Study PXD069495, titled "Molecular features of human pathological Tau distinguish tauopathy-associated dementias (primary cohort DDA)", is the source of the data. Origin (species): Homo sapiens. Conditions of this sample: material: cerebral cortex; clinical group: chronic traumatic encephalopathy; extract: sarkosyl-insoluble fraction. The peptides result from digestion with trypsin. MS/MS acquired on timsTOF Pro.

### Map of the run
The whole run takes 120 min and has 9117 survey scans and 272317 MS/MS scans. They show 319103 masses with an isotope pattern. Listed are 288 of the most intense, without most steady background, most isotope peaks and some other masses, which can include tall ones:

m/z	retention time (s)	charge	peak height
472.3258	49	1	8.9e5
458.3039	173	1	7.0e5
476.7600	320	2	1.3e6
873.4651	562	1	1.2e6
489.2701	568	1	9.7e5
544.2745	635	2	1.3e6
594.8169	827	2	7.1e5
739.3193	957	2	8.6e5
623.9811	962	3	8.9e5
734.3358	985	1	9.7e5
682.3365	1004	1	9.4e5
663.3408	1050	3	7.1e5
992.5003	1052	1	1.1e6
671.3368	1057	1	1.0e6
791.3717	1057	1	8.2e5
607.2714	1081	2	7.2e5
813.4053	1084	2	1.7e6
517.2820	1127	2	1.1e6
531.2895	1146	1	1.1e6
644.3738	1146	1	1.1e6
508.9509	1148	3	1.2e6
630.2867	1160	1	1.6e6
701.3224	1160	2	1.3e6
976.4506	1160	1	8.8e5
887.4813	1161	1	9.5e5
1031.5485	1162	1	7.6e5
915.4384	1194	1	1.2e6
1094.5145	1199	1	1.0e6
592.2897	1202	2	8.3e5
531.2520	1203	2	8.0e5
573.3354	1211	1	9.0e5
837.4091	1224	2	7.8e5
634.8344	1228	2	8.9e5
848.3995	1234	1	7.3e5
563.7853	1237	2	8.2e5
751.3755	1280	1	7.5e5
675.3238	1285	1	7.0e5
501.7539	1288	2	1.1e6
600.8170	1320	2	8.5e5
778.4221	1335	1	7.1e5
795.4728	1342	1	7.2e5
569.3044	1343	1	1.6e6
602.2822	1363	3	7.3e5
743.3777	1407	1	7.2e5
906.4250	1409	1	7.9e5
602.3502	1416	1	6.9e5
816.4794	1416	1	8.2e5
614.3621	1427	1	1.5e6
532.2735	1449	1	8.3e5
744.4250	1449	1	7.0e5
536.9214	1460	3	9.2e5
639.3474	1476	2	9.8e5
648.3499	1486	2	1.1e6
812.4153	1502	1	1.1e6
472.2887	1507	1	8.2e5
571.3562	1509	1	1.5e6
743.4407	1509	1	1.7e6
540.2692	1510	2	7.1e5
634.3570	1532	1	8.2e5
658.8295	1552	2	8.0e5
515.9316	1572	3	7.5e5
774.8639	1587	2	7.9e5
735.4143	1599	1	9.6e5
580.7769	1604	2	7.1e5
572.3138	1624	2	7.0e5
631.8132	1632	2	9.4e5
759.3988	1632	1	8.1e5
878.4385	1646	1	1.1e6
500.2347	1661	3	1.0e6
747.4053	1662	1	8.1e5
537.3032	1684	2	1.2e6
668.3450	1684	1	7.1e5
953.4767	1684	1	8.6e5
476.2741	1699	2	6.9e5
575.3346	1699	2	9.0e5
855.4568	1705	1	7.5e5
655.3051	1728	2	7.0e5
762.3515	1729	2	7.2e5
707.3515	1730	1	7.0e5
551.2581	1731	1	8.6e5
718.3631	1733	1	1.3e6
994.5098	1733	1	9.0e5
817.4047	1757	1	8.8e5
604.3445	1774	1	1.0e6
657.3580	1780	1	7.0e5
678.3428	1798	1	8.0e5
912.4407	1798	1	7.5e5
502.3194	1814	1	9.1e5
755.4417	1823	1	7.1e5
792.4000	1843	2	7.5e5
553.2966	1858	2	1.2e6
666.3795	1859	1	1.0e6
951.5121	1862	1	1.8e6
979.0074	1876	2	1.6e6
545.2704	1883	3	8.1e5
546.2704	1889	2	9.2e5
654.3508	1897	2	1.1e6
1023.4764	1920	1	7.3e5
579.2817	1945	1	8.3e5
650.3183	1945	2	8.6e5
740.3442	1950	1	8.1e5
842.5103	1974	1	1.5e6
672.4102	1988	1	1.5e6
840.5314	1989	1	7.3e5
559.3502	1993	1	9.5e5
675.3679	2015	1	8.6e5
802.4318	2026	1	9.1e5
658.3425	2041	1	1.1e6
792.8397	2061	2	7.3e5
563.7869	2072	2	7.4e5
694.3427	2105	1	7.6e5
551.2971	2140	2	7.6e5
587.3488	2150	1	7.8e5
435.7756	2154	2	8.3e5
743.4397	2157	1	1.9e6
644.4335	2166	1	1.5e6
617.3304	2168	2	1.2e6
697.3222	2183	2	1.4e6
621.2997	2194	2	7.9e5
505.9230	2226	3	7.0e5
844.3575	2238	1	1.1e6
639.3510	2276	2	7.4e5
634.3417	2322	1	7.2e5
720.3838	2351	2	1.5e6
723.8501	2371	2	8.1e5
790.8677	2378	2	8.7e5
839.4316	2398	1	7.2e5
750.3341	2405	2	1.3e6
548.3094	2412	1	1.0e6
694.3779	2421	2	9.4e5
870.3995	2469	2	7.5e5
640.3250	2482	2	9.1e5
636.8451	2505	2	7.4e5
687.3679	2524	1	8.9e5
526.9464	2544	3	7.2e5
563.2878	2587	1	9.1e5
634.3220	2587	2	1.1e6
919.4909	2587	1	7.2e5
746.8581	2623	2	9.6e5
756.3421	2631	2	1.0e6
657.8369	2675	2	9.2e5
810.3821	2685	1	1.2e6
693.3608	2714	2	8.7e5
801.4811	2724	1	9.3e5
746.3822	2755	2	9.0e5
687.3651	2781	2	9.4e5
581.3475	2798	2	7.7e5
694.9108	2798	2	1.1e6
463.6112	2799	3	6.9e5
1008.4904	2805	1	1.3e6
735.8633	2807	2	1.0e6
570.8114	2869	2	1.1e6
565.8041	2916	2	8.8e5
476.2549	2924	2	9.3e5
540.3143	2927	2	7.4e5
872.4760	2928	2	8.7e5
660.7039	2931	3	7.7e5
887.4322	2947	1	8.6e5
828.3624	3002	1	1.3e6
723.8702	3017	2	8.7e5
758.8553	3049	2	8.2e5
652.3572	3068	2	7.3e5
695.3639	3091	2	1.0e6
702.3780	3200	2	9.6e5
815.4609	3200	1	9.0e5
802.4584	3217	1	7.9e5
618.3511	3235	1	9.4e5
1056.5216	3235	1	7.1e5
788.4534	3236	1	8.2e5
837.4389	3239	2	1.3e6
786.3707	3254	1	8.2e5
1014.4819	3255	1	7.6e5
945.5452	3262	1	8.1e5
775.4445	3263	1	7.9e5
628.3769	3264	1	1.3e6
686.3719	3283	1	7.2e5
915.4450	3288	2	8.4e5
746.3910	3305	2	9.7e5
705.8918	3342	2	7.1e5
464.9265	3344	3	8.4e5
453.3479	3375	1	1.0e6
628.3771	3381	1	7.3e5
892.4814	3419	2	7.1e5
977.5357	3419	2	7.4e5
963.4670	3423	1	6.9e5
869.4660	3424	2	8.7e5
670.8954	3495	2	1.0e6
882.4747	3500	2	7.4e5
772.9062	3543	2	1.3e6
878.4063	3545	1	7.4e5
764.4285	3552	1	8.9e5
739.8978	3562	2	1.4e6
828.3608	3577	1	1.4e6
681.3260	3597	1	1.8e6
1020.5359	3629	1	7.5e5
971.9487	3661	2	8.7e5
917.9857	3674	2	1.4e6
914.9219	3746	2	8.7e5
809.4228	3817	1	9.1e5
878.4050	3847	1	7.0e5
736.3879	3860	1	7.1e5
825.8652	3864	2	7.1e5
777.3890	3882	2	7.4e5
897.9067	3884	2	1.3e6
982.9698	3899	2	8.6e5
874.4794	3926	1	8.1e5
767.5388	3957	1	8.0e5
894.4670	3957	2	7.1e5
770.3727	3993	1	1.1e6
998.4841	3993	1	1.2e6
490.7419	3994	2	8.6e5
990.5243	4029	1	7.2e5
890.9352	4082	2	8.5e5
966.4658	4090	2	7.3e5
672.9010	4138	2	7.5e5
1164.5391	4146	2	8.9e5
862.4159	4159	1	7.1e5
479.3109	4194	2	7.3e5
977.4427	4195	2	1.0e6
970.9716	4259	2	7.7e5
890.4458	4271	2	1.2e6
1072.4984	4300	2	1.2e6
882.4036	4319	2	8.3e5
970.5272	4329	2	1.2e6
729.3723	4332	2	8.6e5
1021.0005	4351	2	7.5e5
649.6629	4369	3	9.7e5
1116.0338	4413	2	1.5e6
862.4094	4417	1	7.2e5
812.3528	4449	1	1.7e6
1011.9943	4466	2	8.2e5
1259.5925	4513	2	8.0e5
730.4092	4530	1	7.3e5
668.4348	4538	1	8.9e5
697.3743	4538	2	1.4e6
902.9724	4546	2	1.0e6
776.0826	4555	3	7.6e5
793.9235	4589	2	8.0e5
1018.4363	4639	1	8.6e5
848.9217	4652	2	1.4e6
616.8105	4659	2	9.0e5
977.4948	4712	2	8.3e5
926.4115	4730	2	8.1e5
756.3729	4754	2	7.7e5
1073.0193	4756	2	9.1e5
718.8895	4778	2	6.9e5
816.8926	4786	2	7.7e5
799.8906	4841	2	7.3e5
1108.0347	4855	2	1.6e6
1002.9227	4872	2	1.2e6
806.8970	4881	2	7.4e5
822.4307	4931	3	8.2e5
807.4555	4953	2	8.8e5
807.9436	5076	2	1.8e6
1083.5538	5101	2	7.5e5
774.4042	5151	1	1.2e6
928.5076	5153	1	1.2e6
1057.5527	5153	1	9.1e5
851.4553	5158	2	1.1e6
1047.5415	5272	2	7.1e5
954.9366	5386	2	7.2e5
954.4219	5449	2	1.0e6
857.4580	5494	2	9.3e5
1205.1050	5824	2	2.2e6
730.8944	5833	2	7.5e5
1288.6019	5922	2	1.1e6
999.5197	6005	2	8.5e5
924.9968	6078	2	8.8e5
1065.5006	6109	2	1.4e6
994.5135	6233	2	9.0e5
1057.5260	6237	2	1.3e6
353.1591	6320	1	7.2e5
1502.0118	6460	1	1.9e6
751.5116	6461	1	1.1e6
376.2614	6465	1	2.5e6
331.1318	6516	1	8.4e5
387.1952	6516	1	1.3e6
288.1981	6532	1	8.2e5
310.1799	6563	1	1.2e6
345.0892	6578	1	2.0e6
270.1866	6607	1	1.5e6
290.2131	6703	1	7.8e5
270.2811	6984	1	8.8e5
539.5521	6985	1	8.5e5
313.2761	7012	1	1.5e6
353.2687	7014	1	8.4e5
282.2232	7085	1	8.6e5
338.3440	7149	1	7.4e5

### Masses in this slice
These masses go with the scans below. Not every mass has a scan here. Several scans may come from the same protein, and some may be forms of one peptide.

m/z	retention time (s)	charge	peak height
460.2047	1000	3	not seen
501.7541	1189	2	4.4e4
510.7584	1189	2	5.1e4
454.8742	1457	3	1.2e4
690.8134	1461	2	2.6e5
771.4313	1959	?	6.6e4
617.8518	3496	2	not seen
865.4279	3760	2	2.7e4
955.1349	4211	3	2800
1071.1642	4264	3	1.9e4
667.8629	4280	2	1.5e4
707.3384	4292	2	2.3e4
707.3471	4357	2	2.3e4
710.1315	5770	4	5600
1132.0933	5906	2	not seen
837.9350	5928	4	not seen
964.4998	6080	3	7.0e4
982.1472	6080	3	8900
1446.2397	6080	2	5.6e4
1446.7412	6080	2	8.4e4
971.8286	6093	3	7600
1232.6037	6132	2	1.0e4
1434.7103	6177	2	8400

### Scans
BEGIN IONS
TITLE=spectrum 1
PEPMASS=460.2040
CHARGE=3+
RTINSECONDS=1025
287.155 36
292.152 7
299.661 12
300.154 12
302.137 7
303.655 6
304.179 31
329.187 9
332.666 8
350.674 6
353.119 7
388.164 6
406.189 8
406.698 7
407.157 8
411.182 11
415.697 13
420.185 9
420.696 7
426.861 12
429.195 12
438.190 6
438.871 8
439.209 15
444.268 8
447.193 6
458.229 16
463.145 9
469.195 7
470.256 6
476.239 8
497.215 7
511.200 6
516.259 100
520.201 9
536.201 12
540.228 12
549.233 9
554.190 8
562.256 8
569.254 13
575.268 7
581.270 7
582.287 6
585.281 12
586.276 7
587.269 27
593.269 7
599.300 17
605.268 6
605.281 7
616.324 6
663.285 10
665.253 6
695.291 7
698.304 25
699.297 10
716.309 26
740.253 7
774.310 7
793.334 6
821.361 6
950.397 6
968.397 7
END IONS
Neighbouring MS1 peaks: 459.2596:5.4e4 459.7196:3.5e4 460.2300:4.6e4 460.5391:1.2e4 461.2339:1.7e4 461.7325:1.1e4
Proposed sequence: no reliable match

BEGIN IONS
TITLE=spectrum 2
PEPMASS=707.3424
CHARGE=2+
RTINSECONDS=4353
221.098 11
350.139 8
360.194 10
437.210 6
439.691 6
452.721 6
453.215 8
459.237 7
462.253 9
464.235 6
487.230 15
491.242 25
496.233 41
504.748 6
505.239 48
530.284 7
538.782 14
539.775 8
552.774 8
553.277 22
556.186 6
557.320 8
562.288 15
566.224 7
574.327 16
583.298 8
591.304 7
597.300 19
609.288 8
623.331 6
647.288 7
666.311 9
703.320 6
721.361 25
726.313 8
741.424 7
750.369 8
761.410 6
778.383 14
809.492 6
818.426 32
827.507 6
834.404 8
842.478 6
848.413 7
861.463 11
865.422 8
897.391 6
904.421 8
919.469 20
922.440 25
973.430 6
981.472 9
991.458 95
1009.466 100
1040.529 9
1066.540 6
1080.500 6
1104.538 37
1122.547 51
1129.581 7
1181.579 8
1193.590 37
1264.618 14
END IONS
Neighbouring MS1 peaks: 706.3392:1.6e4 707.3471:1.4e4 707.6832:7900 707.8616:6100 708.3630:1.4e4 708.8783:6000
Proposed sequence: LPYVTM[Oxidation]GSGSLAAM (prob. 0.98)
From: Proteasome subunit beta type-7 (PSMB7, Q99436)
Matched peaks: y2 = 221.098; b5 = 574.327; b6 = 721.361; b7 = 778.383; b8 = 865.422; b9 = 922.440; b10 = 1009.466; b11 = 1122.547; b12 = 1193.590; b13 = 1264.618; b9-H2O = 904.421; b10-H2O = 991.458; b11-H2O = 1104.538; a10 = 981.472; int PYV = 360.194

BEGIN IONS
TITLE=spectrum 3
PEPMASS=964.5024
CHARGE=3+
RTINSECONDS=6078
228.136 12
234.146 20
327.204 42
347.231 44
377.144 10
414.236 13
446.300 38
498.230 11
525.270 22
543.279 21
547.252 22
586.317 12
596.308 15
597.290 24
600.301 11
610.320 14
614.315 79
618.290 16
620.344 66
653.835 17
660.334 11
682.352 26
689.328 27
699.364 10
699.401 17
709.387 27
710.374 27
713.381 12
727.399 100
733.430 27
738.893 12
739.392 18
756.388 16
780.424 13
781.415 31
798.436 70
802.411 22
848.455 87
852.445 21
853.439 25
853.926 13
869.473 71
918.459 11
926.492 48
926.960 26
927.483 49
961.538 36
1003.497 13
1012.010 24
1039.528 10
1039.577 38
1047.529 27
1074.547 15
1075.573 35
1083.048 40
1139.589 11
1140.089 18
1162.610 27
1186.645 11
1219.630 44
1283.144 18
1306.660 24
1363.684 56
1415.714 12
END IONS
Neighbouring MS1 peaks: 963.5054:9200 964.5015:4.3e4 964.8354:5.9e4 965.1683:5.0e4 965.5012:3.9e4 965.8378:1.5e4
Proposed sequence: NLVSEAIAAGIFNDLGSGSNIDLC[Propionamide]VISK (prob. 0.99)
From: Proteasome subunit beta type-7 (PSMB7, Q99436)
Matched peaks: y2 = 234.146; y3 = 347.231; y4 = 446.300; y5 = 620.344; y6 = 733.430; y7 = 848.455; y8 = 961.538; y9 = 1075.573; y10 = 1162.610; y11 = 1219.630; y11(2+) = 610.320; y12 = 1306.660; y12(2+) = 653.835; y13 = 1363.684; y13(2+) = 682.352; y14(2+) = 738.893; y16(2+) = 853.439; y17(2+) = 926.960; y19(2+) = 1012.010; y20(2+) = 1047.529; y21(2+) = 1083.048; y22(2+) = 1139.589; y25(2+) = 1283.144; b2 = 228.136; b3 = 327.204; b4 = 414.236; b5 = 543.279; b6 = 614.315; b7 = 727.399; b8 = 798.436; b9 = 869.473; b10 = 926.492; b11 = 1039.577; b12 = 1186.645; b14 = 1415.714; y17-NH3(2+) = 918.459; y19-NH3(2+) = 1003.497; y21-NH3(2+) = 1074.547; b5-H2O = 525.270; b6-H2O = 596.308; b6-NH3 = 597.290; b7-H2O = 709.387; b7-NH3 = 710.374; b8-H2O = 780.424; b8-NH3 = 781.415; b9-NH3 = 852.445; a6 = 586.317; a7 = 699.401; int FND = 377.144; y14(2+) iso1 = 739.392; y22(2+) iso1 = 1140.089

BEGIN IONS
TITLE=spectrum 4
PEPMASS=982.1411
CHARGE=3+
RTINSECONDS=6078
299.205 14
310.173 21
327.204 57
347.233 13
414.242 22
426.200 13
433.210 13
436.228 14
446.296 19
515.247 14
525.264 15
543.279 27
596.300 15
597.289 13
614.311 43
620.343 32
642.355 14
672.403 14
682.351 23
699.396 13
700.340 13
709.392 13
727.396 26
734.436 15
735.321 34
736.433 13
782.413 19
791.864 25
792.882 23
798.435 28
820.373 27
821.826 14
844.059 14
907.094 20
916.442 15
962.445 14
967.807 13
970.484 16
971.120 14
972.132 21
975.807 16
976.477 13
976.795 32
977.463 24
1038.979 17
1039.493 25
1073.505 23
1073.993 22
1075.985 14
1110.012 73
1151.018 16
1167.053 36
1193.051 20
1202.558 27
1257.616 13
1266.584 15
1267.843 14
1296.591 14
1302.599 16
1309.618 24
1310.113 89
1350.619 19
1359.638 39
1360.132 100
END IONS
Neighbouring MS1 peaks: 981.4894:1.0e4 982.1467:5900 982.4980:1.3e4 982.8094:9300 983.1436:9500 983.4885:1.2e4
Proposed sequence: NLVSEAIAAGIFNDLGSGSNIDLC[Propionamide]VISK and an iron(III) ion in place of three protons (+52.911 Da), position not fixed by the fragments (prob. 0.40)
From: Proteasome subunit beta type-7 (PSMB7, Q99436), if the peptide is right
Matched peaks: y3 = 347.233; y4 = 446.296; y5 = 620.343; y13(2+) = 682.351; y20(2+) = 1073.993; y25(2+) = 1309.618; b3 = 327.204; b4 = 414.242; b5 = 543.279; b6 = 614.311; b7 = 727.396; b8 = 798.435; y23-NH3(2+) = 1193.051; y26-NH3(2+) = 1350.619; b3-NH3 = 310.173; b5-H2O = 525.264; b6-H2O = 596.300; b6-NH3 = 597.289; b7-H2O = 709.392; a3 = 299.205; parent-NH3(3+) = 976.477

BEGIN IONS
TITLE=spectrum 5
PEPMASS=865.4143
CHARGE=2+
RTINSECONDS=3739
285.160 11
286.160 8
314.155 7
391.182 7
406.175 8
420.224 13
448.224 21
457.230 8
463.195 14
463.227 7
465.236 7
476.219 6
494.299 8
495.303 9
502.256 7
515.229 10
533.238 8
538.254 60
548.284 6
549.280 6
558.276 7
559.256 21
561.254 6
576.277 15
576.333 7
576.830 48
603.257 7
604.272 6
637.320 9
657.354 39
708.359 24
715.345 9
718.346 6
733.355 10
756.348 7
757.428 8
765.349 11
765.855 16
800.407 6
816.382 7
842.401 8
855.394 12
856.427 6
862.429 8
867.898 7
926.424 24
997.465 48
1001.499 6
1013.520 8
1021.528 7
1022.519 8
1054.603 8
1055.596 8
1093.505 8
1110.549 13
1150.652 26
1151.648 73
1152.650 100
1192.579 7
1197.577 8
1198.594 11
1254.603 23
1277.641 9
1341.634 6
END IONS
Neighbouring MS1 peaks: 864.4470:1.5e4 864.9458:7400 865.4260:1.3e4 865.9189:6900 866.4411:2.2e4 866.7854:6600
Proposed sequence: VTMGSGSLAAM[Oxidation]AVFEDK (prob. 0.99)
From: Proteasome subunit beta type-7 (PSMB7, Q99436)
Matched peaks: y3 = 391.182; y4 = 538.254; y5 = 637.320; y6 = 708.359; y7 = 855.394; y8 = 926.424; y9 = 997.465; y10 = 1110.549; y11 = 1197.577; y12 = 1254.603; y13 = 1341.634; y15(2+) = 765.349; b5 = 476.219; b6 = 533.238; b8 = 733.355; b12 = 1093.505; b13 = 1192.579; y8-CH4SO = 862.429; y13-CH4SO = 1277.641; y15-H2O(2+) = 756.348; b3-H2O = 314.155; b6-H2O = 515.229; b8-H2O = 715.345; a5 = 448.224; y15(2+) iso1 = 765.855

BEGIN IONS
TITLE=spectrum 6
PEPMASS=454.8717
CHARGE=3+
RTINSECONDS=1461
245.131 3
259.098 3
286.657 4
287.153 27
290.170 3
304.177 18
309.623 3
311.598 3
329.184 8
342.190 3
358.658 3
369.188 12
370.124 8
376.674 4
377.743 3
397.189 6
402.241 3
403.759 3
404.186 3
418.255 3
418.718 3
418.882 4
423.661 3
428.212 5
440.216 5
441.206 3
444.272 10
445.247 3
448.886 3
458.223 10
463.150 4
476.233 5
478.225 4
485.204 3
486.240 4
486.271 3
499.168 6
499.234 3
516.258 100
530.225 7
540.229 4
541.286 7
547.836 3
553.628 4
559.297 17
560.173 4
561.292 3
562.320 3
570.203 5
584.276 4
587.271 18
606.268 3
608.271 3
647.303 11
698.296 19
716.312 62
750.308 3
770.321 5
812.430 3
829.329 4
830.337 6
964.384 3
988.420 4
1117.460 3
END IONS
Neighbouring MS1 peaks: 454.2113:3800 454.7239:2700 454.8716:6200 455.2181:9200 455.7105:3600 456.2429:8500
Proposed sequence: FRPDMEEEE[Dehydrated]AK (prob. 0.50) / FRPDMEEE[Dehydrated]EAK (prob. 0.25) / FRPDMEE[Dehydrated]EEAK (prob. 0.10)
Same sequence; the site is what is uncertain.
From: Proteasome subunit beta type-7 (PSMB7, Q99436)
Matched peaks (best match): y3 = 329.184; y4 = 458.223; y5 = 587.271; y6 = 716.312; y6(2+) = 358.658; y9(2+) = 530.225; y10(2+) = 608.271; b2 = 304.177; b4 = 516.258; b5 = 647.303; y4-H2O = 440.216; y4-NH3 = 441.206; y6-H2O = 698.296; y7-H2O = 829.329; y7-NH3 = 830.337; b2-NH3 = 287.153; b4-NH3 = 499.234; int RPD = 369.188; int EEE[Dehydrated] = 370.124; int EEEE[Dehydrated] = 499.168

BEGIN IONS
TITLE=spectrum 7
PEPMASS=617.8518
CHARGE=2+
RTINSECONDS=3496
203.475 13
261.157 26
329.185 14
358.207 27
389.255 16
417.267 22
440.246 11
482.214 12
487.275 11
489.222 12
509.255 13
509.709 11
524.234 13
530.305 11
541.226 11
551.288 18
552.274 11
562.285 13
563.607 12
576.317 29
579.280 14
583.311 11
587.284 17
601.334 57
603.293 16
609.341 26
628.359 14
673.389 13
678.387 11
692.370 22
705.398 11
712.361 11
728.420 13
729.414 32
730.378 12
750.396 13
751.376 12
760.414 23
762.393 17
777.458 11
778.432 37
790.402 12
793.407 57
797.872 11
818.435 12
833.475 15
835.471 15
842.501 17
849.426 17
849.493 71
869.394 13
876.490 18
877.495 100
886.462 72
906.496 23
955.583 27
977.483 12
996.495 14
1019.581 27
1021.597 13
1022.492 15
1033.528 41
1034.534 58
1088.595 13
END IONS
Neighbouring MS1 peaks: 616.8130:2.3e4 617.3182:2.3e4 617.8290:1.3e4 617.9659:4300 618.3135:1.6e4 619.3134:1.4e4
Proposed sequence: FLRPYTVPNK (prob. 0.98)
From: Proteasome subunit beta type-7 (PSMB7, Q99436)
Matched peaks: y3 = 358.207; y7 = 818.435; b2 = 261.157; b3 = 417.267; b6 = 778.432; b7 = 877.495; b9 = 1088.595; y4-NH3 = 440.246; b6-H2O = 760.414; parent-NH3(2+) = 609.341

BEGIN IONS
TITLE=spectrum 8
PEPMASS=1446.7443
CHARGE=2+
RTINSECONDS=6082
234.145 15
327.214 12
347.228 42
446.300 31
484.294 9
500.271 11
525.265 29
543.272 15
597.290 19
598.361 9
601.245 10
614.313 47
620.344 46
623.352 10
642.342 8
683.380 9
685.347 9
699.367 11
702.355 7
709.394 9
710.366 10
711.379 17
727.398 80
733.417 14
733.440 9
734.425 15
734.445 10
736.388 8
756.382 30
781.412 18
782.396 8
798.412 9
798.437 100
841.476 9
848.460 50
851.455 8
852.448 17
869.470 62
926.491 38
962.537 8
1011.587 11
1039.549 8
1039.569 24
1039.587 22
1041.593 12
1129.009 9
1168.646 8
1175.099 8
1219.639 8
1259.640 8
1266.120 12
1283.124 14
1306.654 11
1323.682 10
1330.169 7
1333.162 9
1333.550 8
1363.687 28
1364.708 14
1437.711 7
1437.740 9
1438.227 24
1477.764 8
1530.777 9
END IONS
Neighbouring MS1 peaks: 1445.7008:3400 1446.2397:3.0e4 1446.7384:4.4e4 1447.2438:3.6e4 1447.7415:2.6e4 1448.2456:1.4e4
Proposed sequence: NLVSEAIAAGIFN[Deamidated]DLGSGSNIDLC[Propionamide]VISK (prob. 0.50) / NLVSEAIAAGIFNDLGSGSNIDLC[Propionamide]VISK picked at isotope +1 (prob. 0.40)
From: Proteasome subunit beta type-7 (PSMB7, Q99436)
Matched peaks (best match): y2 = 234.145; y3 = 347.228; y4 = 446.300; y5 = 620.344; y6 = 733.417; y7 = 848.460; y11 = 1219.639; y12 = 1306.654; y13 = 1363.687; y26(2+) = 1333.162; b5 = 543.272; b6 = 614.313; b7 = 727.398; b8 = 798.437; b9 = 869.470; b10 = 926.491; b11 = 1039.587; b5-H2O = 525.265; b6-NH3 = 597.290; b7-H2O = 709.394; b7-NH3 = 710.366; b8-NH3 = 781.412; b9-H2O = 851.455; b9-NH3 = 852.448; b12-H2O = 1168.646; a9 = 841.476; a11 = 1011.587; parent-H2O(2+) = 1437.740; parent-NH3(2+) = 1438.227

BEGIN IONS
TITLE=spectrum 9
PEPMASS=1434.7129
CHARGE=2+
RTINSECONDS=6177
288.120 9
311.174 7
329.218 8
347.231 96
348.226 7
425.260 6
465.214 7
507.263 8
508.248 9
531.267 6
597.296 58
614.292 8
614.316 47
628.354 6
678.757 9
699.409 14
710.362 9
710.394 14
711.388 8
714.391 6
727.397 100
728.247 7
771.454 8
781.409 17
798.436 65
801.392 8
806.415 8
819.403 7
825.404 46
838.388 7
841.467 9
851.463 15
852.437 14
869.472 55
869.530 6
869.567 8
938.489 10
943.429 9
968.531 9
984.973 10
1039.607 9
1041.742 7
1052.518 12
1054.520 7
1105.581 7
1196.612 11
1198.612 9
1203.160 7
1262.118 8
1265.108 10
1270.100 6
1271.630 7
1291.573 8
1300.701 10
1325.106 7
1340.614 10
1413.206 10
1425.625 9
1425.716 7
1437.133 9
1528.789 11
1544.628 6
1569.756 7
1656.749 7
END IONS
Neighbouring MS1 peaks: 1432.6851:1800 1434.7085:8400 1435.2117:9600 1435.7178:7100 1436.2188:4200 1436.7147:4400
Proposed sequence: none found

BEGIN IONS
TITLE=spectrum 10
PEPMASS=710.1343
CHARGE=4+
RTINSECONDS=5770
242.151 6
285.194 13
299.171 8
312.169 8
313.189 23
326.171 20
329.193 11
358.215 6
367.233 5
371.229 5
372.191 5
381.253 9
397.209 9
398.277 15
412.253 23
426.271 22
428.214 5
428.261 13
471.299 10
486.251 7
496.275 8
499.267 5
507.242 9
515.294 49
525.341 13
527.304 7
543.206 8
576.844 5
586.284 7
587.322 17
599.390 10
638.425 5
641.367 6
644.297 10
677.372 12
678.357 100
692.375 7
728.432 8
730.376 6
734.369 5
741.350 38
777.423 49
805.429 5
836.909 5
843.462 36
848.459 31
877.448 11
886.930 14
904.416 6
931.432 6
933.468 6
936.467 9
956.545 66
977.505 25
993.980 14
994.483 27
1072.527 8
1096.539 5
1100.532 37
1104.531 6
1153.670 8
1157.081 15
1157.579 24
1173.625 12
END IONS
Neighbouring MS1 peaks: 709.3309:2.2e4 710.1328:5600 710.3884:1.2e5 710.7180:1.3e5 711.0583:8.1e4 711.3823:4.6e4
Proposed sequence: IGAALVLGGVDVTGPHLYSIYPHGSTDK (prob. 0.90)
From: Proteasome subunit beta type-7 (PSMB7, Q99436)
Matched peaks: y5 = 507.242; y6 = 644.297; y7 = 741.350; y8 = 904.416; y10 = 1104.531; y16(2+) = 886.930; y17(2+) = 936.467; y18(2+) = 993.980; y21(2+) = 1100.532; y22(2+) = 1157.081; b3 = 242.151; b4 = 313.189; b5 = 426.271; b6 = 525.341; b7 = 638.425; a4 = 285.194; a5 = 398.277; y18(2+) iso1 = 994.483; y22(2+) iso1 = 1157.579

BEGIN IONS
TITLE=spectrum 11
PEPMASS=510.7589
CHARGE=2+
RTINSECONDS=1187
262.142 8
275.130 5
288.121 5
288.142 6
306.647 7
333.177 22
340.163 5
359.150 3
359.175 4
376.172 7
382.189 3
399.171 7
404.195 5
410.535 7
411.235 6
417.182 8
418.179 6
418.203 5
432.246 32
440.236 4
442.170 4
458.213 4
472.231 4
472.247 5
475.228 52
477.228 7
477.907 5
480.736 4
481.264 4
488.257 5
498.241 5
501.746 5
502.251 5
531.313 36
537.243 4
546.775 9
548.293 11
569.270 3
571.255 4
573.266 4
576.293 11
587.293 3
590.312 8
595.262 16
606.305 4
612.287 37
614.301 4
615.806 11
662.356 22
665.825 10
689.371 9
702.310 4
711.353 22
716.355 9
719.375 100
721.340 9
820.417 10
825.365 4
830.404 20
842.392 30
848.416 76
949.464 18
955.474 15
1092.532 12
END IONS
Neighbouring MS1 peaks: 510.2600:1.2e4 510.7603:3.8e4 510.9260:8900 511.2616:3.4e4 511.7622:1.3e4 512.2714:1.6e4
Proposed sequence: ATEGMVVADK (prob. 0.99)
From: Proteasome subunit beta type-7 (PSMB7, Q99436)
Matched peaks: y2 = 262.142; y3 = 333.177; y4 = 432.246; y5 = 531.313; y6 = 662.356; y7 = 719.375; y8 = 848.416; y9 = 949.464; y9(2+) = 475.228; b4 = 359.150; y8-H2O = 830.404; b6-H2O = 571.255; parent-H2O(2+) = 501.746; int TEG = 288.121; int EGMV = 417.182; parent-H2O(2+) iso1 = 502.251

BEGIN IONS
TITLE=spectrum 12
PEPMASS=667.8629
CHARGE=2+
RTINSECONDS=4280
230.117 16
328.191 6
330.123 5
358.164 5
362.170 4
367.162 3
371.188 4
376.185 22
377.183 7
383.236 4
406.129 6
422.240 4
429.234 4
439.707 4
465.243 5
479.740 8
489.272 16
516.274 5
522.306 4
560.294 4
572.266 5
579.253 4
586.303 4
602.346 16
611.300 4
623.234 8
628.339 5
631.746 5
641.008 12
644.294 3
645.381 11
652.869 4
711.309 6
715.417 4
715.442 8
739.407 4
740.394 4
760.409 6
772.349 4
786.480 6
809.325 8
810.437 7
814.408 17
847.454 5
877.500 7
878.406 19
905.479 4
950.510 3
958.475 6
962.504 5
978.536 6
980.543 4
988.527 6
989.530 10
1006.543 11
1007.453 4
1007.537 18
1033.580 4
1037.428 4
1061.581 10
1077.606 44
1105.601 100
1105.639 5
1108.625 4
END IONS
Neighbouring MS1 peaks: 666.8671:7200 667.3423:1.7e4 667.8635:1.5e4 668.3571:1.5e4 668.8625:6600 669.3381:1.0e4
Proposed sequence: LDFLRPYTVPN (prob. 0.98)
From: Proteasome subunit beta type-7 (PSMB7, Q99436)
Matched peaks: y2 = 230.117; b3 = 376.185; b4 = 489.272; b5 = 645.381; b7 = 905.479; b8 = 1006.543; b9 = 1105.601; b5-NH3 = 628.339; b8-H2O = 988.527; a7 = 877.500; a9 = 1077.606; int PYT = 362.170

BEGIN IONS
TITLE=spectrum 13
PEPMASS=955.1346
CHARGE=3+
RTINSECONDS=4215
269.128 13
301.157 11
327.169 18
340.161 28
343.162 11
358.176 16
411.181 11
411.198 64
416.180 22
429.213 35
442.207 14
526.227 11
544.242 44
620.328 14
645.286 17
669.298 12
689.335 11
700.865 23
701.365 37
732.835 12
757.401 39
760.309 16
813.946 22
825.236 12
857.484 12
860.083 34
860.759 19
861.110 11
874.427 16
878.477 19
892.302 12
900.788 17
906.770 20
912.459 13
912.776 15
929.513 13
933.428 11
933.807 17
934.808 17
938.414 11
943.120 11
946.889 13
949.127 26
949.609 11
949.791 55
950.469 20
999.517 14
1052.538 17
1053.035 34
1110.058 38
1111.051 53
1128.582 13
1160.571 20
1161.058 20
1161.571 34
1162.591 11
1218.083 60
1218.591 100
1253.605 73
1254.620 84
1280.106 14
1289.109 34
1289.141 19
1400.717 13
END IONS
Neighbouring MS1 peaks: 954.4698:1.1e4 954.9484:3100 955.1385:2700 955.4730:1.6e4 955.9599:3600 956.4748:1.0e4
Proposed sequence: GAGTAADTDM[Oxidation]TTQLISSNLELHSLSTGR (prob. 0.90)
From: Proteasome subunit beta type-7 (PSMB7, Q99436)
Matched peaks: y6 = 620.328; y7 = 757.401; y9 = 999.517; y13 = 1400.717; y13(2+) = 700.865; y15(2+) = 813.946; y19(2+) = 1052.538; y20(2+) = 1110.058; y21(2+) = 1160.571; y22(2+) = 1218.083; y23(2+) = 1253.605; y24(2+) = 1289.141; b5 = 358.176; b6 = 429.213; b7 = 544.242; b8 = 645.286; b9 = 760.309; y21-CH4SO(2+) = 1128.582; y24-H2O(2+) = 1280.106; b4-H2O = 269.128; b5-H2O = 340.161; b6-H2O = 411.198; b7-H2O = 526.227; parent-H2O(3+) = 949.127; y13(2+) iso1 = 701.365; y19(2+) iso1 = 1053.035; y22(2+) iso1 = 1218.591

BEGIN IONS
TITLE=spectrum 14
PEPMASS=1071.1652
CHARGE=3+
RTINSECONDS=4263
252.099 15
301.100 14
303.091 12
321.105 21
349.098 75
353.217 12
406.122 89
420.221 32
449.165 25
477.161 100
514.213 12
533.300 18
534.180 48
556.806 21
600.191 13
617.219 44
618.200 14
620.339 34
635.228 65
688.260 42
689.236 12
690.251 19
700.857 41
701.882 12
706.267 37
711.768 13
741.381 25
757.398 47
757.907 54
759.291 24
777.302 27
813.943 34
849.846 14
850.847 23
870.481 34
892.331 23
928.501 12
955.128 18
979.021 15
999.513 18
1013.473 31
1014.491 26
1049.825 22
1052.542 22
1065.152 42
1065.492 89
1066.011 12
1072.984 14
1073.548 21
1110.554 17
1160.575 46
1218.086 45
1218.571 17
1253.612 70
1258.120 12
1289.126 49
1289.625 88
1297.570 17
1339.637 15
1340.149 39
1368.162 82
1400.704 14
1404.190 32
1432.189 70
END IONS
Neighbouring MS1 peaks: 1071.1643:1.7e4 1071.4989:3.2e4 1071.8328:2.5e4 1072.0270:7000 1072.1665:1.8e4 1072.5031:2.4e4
Against scan 13, the neutral mass is about 348.09 Da heavier. Recurring here: that scan's y13, y13(2+), y15(2+), y19(2+), y21(2+), y22(2+), y23(2+) and y24(2+). Moved by the same mass: scan 13's b5 to 706.267 (b7 here), b6 to 777.302 (b8 here), b7 to 892.331 (b9 here).
Proposed sequence: C[Propionamide]C[Propionamide]GAGTAADTDM[Oxidation]TTQLISSNLELHSLSTGR (prob. 0.99)
From: Proteasome subunit beta type-7 (PSMB7, Q99436)
Matched peaks: y4 = 420.221; y5 = 533.300; y6 = 620.339; y7 = 757.398; y8 = 870.481; y9 = 999.513; y10(2+) = 556.806; y13 = 1400.704; y13(2+) = 700.857; y15(2+) = 813.943; y17(2+) = 928.501; y18(2+) = 979.021; y19(2+) = 1052.542; y21(2+) = 1160.575; y22(2+) = 1218.086; y23(2+) = 1253.612; y24(2+) = 1289.126; y25(2+) = 1339.637; y26(2+) = 1368.162; y28(2+) = 1432.189; y28(3+) = 955.128; b2 = 349.098; b3 = 406.122; b4 = 477.161; b5 = 534.180; b6 = 635.228; b7 = 706.267; b8 = 777.302; b9 = 892.331; b6-H2O = 617.219; b7-H2O = 688.260; b8-H2O = 759.291; a2 = 321.105; a4 = 449.165; parent-CH4SO(3+) = 1049.825; parent-H2O(3+) = 1065.152; parent-NH3(3+) = 1065.492; y24(2+) iso1 = 1289.625; y25(2+) iso1 = 1340.149

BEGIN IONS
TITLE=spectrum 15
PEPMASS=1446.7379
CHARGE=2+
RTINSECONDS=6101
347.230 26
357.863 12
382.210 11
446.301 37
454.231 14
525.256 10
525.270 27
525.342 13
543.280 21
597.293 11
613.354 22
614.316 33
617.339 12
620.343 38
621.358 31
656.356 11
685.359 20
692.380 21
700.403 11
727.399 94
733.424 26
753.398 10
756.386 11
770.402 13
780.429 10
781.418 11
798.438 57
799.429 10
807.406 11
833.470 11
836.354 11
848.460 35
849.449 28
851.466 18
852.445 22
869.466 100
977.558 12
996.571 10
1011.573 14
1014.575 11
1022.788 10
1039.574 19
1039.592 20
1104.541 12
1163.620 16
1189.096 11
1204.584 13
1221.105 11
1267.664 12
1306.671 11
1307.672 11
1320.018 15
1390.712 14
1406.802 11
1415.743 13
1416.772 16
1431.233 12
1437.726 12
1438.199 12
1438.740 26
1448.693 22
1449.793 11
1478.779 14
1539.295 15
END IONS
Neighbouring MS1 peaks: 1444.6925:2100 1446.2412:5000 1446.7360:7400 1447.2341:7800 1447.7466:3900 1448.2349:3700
Proposed sequence: NLVSEAIAAGIFN[Deamidated]DLGSGSNIDLC[Propionamide]VISK (prob. 0.40) / NLVSEAIAAGIFNDLGSGSN[Deamidated]IDLC[Propionamide]VISK (prob. 0.25) / NLVSEAIAAGIFNDLGSGSNIDLC[Propionamide]VISK picked at isotope +1 (prob. 0.15)
From: Proteasome subunit beta type-7 (PSMB7, Q99436)
Matched peaks (best match): y3 = 347.230; y4 = 446.301; y5 = 620.343; y6 = 733.424; y7 = 848.460; y12 = 1306.671; b5 = 543.280; b6 = 614.316; b7 = 727.399; b8 = 798.438; b9 = 869.466; b11 = 1039.574; b5-H2O = 525.270; b6-NH3 = 597.293; b8-H2O = 780.429; b8-NH3 = 781.418; b9-H2O = 851.466; b9-NH3 = 852.445; parent-H2O(2+) = 1437.726; y12 iso1 = 1307.672

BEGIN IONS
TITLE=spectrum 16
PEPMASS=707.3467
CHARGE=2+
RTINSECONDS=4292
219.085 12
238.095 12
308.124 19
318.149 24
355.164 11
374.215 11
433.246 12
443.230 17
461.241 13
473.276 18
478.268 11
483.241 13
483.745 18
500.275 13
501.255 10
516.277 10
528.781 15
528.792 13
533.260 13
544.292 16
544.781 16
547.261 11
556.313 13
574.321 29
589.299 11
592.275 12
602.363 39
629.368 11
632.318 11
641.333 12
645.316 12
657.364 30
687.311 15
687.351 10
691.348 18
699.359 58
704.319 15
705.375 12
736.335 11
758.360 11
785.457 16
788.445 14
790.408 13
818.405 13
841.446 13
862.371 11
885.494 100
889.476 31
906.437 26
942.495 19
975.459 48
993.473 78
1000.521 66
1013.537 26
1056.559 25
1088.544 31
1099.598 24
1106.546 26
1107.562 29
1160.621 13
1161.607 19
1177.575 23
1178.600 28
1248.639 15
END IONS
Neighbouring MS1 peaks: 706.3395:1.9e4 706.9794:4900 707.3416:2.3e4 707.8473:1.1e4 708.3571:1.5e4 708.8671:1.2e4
Proposed sequence: LPYVTMGSGSLAAM[Oxidation] (prob. 0.98)
From: Proteasome subunit beta type-7 (PSMB7, Q99436)
Matched peaks: y3 = 308.124; b4 = 473.276; b5 = 574.321; b6 = 705.375; b9 = 906.437; b10 = 993.473; b11 = 1106.546; b12 = 1177.575; b13 = 1248.639; y6-H2O = 547.261; y8-CH4SO = 645.316; b5-H2O = 556.313; b6-H2O = 687.351; b10-H2O = 975.459; b11-H2O = 1088.544; int PYVT = 461.241; int PYVTM = 592.275

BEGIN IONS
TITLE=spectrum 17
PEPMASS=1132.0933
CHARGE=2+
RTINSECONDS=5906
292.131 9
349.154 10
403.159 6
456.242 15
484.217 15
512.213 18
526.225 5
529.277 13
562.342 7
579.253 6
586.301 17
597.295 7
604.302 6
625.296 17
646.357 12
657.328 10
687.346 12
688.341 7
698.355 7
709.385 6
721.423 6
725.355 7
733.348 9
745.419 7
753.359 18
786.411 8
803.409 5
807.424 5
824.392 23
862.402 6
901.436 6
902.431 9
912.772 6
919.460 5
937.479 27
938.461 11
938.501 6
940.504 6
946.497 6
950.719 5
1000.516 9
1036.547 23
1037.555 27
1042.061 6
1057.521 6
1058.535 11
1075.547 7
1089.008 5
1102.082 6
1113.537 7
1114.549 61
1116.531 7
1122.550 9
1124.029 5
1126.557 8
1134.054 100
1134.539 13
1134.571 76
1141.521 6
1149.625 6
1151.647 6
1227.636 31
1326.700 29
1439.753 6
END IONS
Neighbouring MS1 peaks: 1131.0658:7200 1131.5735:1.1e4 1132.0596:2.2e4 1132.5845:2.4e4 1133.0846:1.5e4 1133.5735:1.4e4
Proposed sequence: YQGYIGAALVLGGVDVTGPHLY (prob. 0.99)
From: Proteasome subunit beta type-7 (PSMB7, Q99436)
Matched peaks: y4 = 529.277; y5 = 586.301; y6 = 687.346; y7 = 786.411; y8 = 901.436; y9 = 1000.516; y10 = 1057.521; y11 = 1114.549; y12 = 1227.636; y13 = 1326.700; b2 = 292.131; b3 = 349.154; b4 = 512.213; b5 = 625.296; b7 = 753.359; b8 = 824.392; b9 = 937.479; b10 = 1036.547; b11 = 1149.625; y21-NH3(2+) = 1042.061; b9-H2O = 919.460; a4 = 484.217; b10 iso1 = 1037.555

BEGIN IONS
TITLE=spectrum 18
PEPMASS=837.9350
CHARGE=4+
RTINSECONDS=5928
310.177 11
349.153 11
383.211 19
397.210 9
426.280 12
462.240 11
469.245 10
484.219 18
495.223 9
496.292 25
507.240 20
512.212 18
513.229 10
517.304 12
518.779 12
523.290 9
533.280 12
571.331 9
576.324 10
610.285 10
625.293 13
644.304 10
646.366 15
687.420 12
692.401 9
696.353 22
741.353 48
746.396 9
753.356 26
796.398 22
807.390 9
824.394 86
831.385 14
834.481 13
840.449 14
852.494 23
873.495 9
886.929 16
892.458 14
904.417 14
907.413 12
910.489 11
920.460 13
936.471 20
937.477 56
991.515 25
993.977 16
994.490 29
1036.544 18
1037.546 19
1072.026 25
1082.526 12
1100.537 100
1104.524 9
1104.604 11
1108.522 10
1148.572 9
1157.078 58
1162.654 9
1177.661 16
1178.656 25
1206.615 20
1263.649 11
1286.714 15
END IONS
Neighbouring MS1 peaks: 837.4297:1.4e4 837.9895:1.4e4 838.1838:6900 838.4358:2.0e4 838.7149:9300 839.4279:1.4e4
Against scan 10, this peptide measures about 511.20 Da heavier. The peaks in common include scan 10's y7, y8, y10, y16(2+), y17(2+), y18(2+), y21(2+) and y22(2+). Moved by the same mass: that scan's b3 to 753.356 (b7 here), b4 to 824.394 (b8 here), b5 to 937.477 (b9 here), b6 to 1036.544 (b10 here).
Proposed sequence: YQGYIGAALVLGGVDVTGPHLYSIYPHGSTDK (prob. 0.99)
From: Proteasome subunit beta type-7 (PSMB7, Q99436)
Matched peaks: y5 = 507.240; y6 = 644.304; y7 = 741.353; y8 = 904.417; y10 = 1104.524; y16(2+) = 886.929; y17(2+) = 936.471; y18(2+) = 993.977; y20(2+) = 1072.026; y21(2+) = 1100.537; y22(2+) = 1157.078; y23(2+) = 1206.615; b3 = 349.153; b4 = 512.212; b5 = 625.293; b7 = 753.356; b8 = 824.394; b9 = 937.477; b10 = 1036.544; y22-NH3(2+) = 1148.572; b9-NH3 = 920.460; a4 = 484.219; a8 = 796.398; b10 iso1 = 1037.546

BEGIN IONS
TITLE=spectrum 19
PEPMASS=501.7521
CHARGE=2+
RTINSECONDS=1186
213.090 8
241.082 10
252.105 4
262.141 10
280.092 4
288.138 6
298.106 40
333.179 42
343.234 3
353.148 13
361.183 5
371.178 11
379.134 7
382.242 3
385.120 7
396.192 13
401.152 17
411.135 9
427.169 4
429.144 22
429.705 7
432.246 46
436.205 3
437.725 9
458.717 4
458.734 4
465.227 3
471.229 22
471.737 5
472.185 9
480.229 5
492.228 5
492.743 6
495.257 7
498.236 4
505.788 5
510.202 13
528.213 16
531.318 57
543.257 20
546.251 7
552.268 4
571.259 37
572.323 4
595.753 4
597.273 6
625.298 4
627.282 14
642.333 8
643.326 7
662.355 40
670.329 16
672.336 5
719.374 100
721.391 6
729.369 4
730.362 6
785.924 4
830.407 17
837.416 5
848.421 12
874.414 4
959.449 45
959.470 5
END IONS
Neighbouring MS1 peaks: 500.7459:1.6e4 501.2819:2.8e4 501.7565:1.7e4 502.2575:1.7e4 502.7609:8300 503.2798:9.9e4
Against scan 11, this peptide measures about 18.01 Da lighter. Recurring here: that scan's y2, y3, y4, y5, y6, y7 and y8.
Proposed sequence: AT[Dehydrated]EGMVVADK (prob. 0.85)
From: Proteasome subunit beta type-7 (PSMB7, Q99436)
Matched peaks: y2 = 262.141; y3 = 333.179; y4 = 432.246; y5 = 531.318; y6 = 662.355; y7 = 719.374; y8 = 848.421; b5 = 472.185; b6 = 571.259; b7 = 670.329; y8-H2O = 830.407; a7 = 642.333; parent-H2O(2+) = 492.743; int T[Dehydrated]E = 213.090; int GMV = 288.138; int T[Dehydrated]EGM = 401.152

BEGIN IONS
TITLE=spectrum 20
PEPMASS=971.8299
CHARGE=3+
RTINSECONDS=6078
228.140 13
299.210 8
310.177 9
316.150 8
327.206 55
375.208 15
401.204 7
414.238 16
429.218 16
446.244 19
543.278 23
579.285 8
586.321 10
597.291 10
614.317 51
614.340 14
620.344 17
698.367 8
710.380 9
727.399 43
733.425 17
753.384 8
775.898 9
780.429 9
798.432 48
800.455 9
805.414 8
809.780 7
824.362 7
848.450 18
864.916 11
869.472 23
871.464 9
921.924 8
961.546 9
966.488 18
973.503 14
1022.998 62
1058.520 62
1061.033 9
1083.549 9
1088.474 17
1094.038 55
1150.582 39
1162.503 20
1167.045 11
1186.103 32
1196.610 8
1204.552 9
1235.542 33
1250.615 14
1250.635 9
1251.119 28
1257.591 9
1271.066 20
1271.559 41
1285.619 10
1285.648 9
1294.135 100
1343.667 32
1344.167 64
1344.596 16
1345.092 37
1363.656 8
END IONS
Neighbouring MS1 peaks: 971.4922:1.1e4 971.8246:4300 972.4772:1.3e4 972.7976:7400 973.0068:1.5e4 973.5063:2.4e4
Proposed sequence: NLVSEAIAAGIFNDLGSGSNIDLC[Propionamide]VISK + a sodium ion in place of a proton (+21.982 Da) (site open) (prob. 0.40)
From: Proteasome subunit beta type-7 (PSMB7, Q99436), if the peptide is right
Matched peaks: y5 = 620.344; y6 = 733.425; y7 = 848.450; y8 = 961.546; y19(2+) = 1022.998; y20(2+) = 1058.520; y21(2+) = 1094.038; y22(2+) = 1150.582; y23(2+) = 1186.103; y24(2+) = 1250.615; y25(2+) = 1294.135; y26(2+) = 1343.667; b3 = 327.206; b4 = 414.238; b5 = 543.278; b6 = 614.317; b7 = 727.399; b8 = 798.432; b9 = 869.472; y25-NH3(2+) = 1285.619; b3-NH3 = 310.177; b6-NH3 = 597.291; b7-NH3 = 710.380; b8-H2O = 780.429; a3 = 299.210; a6 = 586.321; int VSE = 316.150; int SEAI = 401.204; y24(2+) iso1 = 1251.119; y26(2+) iso1 = 1344.167

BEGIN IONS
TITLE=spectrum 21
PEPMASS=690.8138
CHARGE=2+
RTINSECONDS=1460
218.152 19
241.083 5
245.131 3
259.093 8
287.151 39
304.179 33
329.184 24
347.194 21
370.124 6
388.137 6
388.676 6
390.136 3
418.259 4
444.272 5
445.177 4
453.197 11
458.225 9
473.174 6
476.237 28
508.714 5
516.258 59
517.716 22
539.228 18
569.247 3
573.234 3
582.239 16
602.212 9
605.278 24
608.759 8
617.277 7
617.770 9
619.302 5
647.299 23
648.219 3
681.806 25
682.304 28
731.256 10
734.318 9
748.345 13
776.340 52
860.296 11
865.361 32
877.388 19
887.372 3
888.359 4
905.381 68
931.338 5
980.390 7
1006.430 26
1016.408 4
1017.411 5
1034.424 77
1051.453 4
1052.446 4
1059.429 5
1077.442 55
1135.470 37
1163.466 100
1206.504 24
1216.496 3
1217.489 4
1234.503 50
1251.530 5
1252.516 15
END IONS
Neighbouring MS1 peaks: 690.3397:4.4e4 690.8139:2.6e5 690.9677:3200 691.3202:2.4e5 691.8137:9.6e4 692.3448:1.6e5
Proposed sequence: FRPDMEEEEAK (prob. 0.99)
From: Proteasome subunit beta type-7 (PSMB7, Q99436)
Matched peaks: y2 = 218.152; y3 = 347.194; y4 = 476.237; y5 = 605.278; y6 = 734.318; y7 = 865.361; y8 = 980.390; y9 = 1077.442; y9(2+) = 539.228; y10(2+) = 617.277; b2 = 304.179; b4 = 516.258; b5 = 647.299; b6 = 776.340; b6(2+) = 388.676; b7 = 905.381; b7(2+) = 453.197; b8 = 1034.424; b8(2+) = 517.716; b9 = 1163.466; b9(2+) = 582.239; b10 = 1234.503; y3-H2O = 329.184; y4-H2O = 458.225; y9-H2O = 1059.429; b2-NH3 = 287.151; b7-H2O = 887.372; b7-NH3 = 888.359; b8-H2O = 1016.408; b8-NH3 = 1017.411; b8-H2O(2+) = 508.714; b9-H2O(2+) = 573.234; b10-H2O = 1216.496; b10-NH3 = 1217.489; b10-H2O(2+) = 608.759; a5 = 619.302; a6 = 748.345; a7 = 877.388; a8 = 1006.430; a9 = 1135.470; a10 = 1206.504; parent-H2O(2+) = 681.806; parent-NH3(2+) = 682.304; int EE-H2O = 241.083; int EE = 259.093; int EEE-H2O = 370.124; int EEE = 388.137; int MEE = 390.136; int PDME = 473.174; int PDMEE = 602.212; int PDMEEE = 731.256

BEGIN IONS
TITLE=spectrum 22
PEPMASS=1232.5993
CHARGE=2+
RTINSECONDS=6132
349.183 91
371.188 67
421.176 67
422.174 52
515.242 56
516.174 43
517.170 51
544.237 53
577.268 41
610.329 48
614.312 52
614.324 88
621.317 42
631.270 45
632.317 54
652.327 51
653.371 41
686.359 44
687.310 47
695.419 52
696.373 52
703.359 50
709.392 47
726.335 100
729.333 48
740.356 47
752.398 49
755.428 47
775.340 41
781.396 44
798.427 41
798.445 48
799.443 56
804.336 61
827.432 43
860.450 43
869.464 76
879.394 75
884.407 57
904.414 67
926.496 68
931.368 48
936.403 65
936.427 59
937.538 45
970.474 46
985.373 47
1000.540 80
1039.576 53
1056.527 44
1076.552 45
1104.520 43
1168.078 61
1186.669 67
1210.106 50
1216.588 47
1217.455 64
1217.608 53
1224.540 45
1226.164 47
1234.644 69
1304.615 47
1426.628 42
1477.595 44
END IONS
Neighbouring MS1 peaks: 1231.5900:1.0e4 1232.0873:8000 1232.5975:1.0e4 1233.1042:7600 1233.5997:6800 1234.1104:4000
Relative to scan 3, this peptide measures about 427.30 Da lighter. The peaks in common include scan 3's b6, b8, b9, b10, b11 and b12. Moved by the same mass: that scan's y13 to 936.403 (y9 here).
Proposed sequence: NLVSEAIAAGIFNDLGSGSNIDLC[Propionamide] (prob. 0.90)
From: Proteasome subunit beta type-7 (PSMB7, Q99436)
Matched peaks: y3 = 421.176; y8 = 879.394; y9 = 936.403; b6 = 614.312; b8 = 798.427; b9 = 869.464; b10 = 926.496; b11 = 1039.576; b12 = 1186.669; y5-NH3 = 631.270; y7-NH3 = 775.340; b7-H2O = 709.392; b8-NH3 = 781.396

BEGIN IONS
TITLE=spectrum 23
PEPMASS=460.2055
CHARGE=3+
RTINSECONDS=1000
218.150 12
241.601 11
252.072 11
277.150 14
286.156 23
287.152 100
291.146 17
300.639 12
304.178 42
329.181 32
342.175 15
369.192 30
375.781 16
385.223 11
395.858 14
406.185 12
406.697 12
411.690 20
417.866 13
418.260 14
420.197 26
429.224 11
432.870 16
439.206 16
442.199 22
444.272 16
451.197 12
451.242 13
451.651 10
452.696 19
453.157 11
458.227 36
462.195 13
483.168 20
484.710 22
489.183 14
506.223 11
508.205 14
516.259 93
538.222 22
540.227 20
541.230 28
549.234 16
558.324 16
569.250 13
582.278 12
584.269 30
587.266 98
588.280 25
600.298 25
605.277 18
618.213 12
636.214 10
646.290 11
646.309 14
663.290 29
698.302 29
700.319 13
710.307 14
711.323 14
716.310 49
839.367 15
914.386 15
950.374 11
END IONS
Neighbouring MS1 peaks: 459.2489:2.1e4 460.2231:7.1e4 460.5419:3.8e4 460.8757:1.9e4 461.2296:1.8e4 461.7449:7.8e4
Proposed sequence: FRPDM[Oxidation]EEEE[Dehydrated]AK (prob. 0.40) / FRPDM[Oxidation]EEE[Dehydrated]EAK (prob. 0.25) / FRPDM[Oxidation]E[Dehydrated]EEEAK (prob. 0.15) / FRPDM[Oxidation]EE[Dehydrated]EEAK (prob. 0.10)
Same sequence; the site is what is uncertain.
From: Proteasome subunit beta type-7 (PSMB7, Q99436)
Matched peaks (best match): y2 = 218.150; y3 = 329.181; y4 = 458.227; y5 = 587.266; y6 = 716.310; y9(2+) = 538.222; b2 = 304.178; b4 = 516.259; b5 = 663.290; y5-H2O = 569.250; y6-H2O = 698.302; b2-NH3 = 287.152; int PDM[Oxidation]EE = 618.213

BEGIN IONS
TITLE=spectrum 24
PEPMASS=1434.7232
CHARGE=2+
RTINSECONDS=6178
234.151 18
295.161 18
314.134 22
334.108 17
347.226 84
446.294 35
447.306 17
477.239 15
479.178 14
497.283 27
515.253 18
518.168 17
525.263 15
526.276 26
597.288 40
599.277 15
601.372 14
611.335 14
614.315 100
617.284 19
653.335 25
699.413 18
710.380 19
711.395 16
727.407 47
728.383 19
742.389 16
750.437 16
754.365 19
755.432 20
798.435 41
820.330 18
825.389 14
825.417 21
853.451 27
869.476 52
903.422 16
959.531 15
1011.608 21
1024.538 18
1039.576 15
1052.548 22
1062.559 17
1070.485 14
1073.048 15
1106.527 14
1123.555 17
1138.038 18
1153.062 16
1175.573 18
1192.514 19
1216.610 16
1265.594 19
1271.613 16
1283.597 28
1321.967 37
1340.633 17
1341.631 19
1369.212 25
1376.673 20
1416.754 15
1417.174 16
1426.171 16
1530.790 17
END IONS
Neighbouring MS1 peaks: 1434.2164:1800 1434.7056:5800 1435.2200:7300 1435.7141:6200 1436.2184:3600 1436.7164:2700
Against scan 3, the neutral mass is about 23.05 Da lighter. Shared peaks include that scan's b6, b7, b8, b9, b11, y3 and y4. Shifted by that mass: that scan's y5 to 597.288, y6 to 710.380, y7 to 825.389, y12 to 1283.597, y13 to 1340.633.
Proposed sequence: NLVSEAIAAGIFNDLGSGSNIDLC[Trioxidation]VISK (prob. 0.80)
From: Proteasome subunit beta type-7 (PSMB7, Q99436), if the peptide is right
Matched peaks: y3 = 347.226; y4 = 446.294; y5 = 597.288; y6 = 710.380; y7 = 825.389; y9 = 1052.548; y12 = 1283.597; y13 = 1340.633; y25(2+) = 1271.613; b6 = 614.315; b7 = 727.407; b8 = 798.435; b9 = 869.476; b11 = 1039.576; y12-H2O = 1265.594; b5-H2O = 525.263; int LC[Trioxidation]VI = 477.239; int DLC[Trioxidation]V = 479.178; y13 iso1 = 1341.631

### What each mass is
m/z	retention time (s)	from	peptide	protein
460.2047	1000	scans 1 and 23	FRPDM[Oxidation]EEEE[Dehydrated]AK (site uncertain)	PSMB7
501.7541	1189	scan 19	AT[Dehydrated]EGMVVADK	PSMB7
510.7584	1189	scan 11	ATEGMVVADK	PSMB7
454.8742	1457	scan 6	FRPDMEEEE[Dehydrated]AK (site uncertain)	PSMB7
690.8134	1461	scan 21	FRPDMEEEEAK	PSMB7
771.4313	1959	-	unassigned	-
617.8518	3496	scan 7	FLRPYTVPNK	PSMB7
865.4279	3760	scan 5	VTMGSGSLAAM[Oxidation]AVFEDK	PSMB7
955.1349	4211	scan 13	GAGTAADTDM[Oxidation]TTQLISSNLELHSLSTGR	PSMB7
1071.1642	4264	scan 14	C[Propionamide]C[Propionamide]GAGTAADTDM[Oxidation]TTQLISSNLELHSLSTGR	PSMB7
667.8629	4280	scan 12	LDFLRPYTVPN	PSMB7
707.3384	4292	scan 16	LPYVTMGSGSLAAM[Oxidation]	PSMB7
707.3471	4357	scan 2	LPYVTM[Oxidation]GSGSLAAM	PSMB7
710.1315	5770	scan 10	IGAALVLGGVDVTGPHLYSIYPHGSTDK	PSMB7
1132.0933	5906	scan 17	YQGYIGAALVLGGVDVTGPHLY	PSMB7
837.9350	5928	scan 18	YQGYIGAALVLGGVDVTGPHLYSIYPHGSTDK	PSMB7
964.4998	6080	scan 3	NLVSEAIAAGIFNDLGSGSNIDLC[Propionamide]VISK	PSMB7
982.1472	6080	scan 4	NLVSEAIAAGIFNDLGSGSNIDLC[Propionamide]VISK and an iron(III) ion in place of three protons (+52.911 Da), position not fixed by the fragments (only a guess)	PSMB7, if the peptide is right
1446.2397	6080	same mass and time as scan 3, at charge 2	NLVSEAIAAGIFNDLGSGSNIDLC[Propionamide]VISK	PSMB7
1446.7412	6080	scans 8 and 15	NLVSEAIAAGIFN[Deamidated]DLGSGSNIDLC[Propionamide]VISK (modification uncertain)	PSMB7
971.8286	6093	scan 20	NLVSEAIAAGIFNDLGSGSNIDLC[Propionamide]VISK plus a sodium ion in place of a proton (+21.982 Da), site not determined (only a guess)	PSMB7, if the peptide is right
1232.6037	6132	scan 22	NLVSEAIAAGIFNDLGSGSNIDLC[Propionamide]	PSMB7
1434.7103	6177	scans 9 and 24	NLVSEAIAAGIFNDLGSGSNIDLC[Trioxidation]VISK (uncertain)	PSMB7, if the peptide is right

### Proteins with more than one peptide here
- Scans 2, 3, 5, 6, 7, 8, 10, 11, 12, 13, 14, 15, 16, 17, 18, 19, 21, 22 and 23: 13 peptides of Proteasome subunit beta type-7 (PSMB7, Q99436). These scans cover residues 63-72, 86-115, 133-223 and 226-237 of its 277 residues. Scans 4, 20 and 24 may belong here too.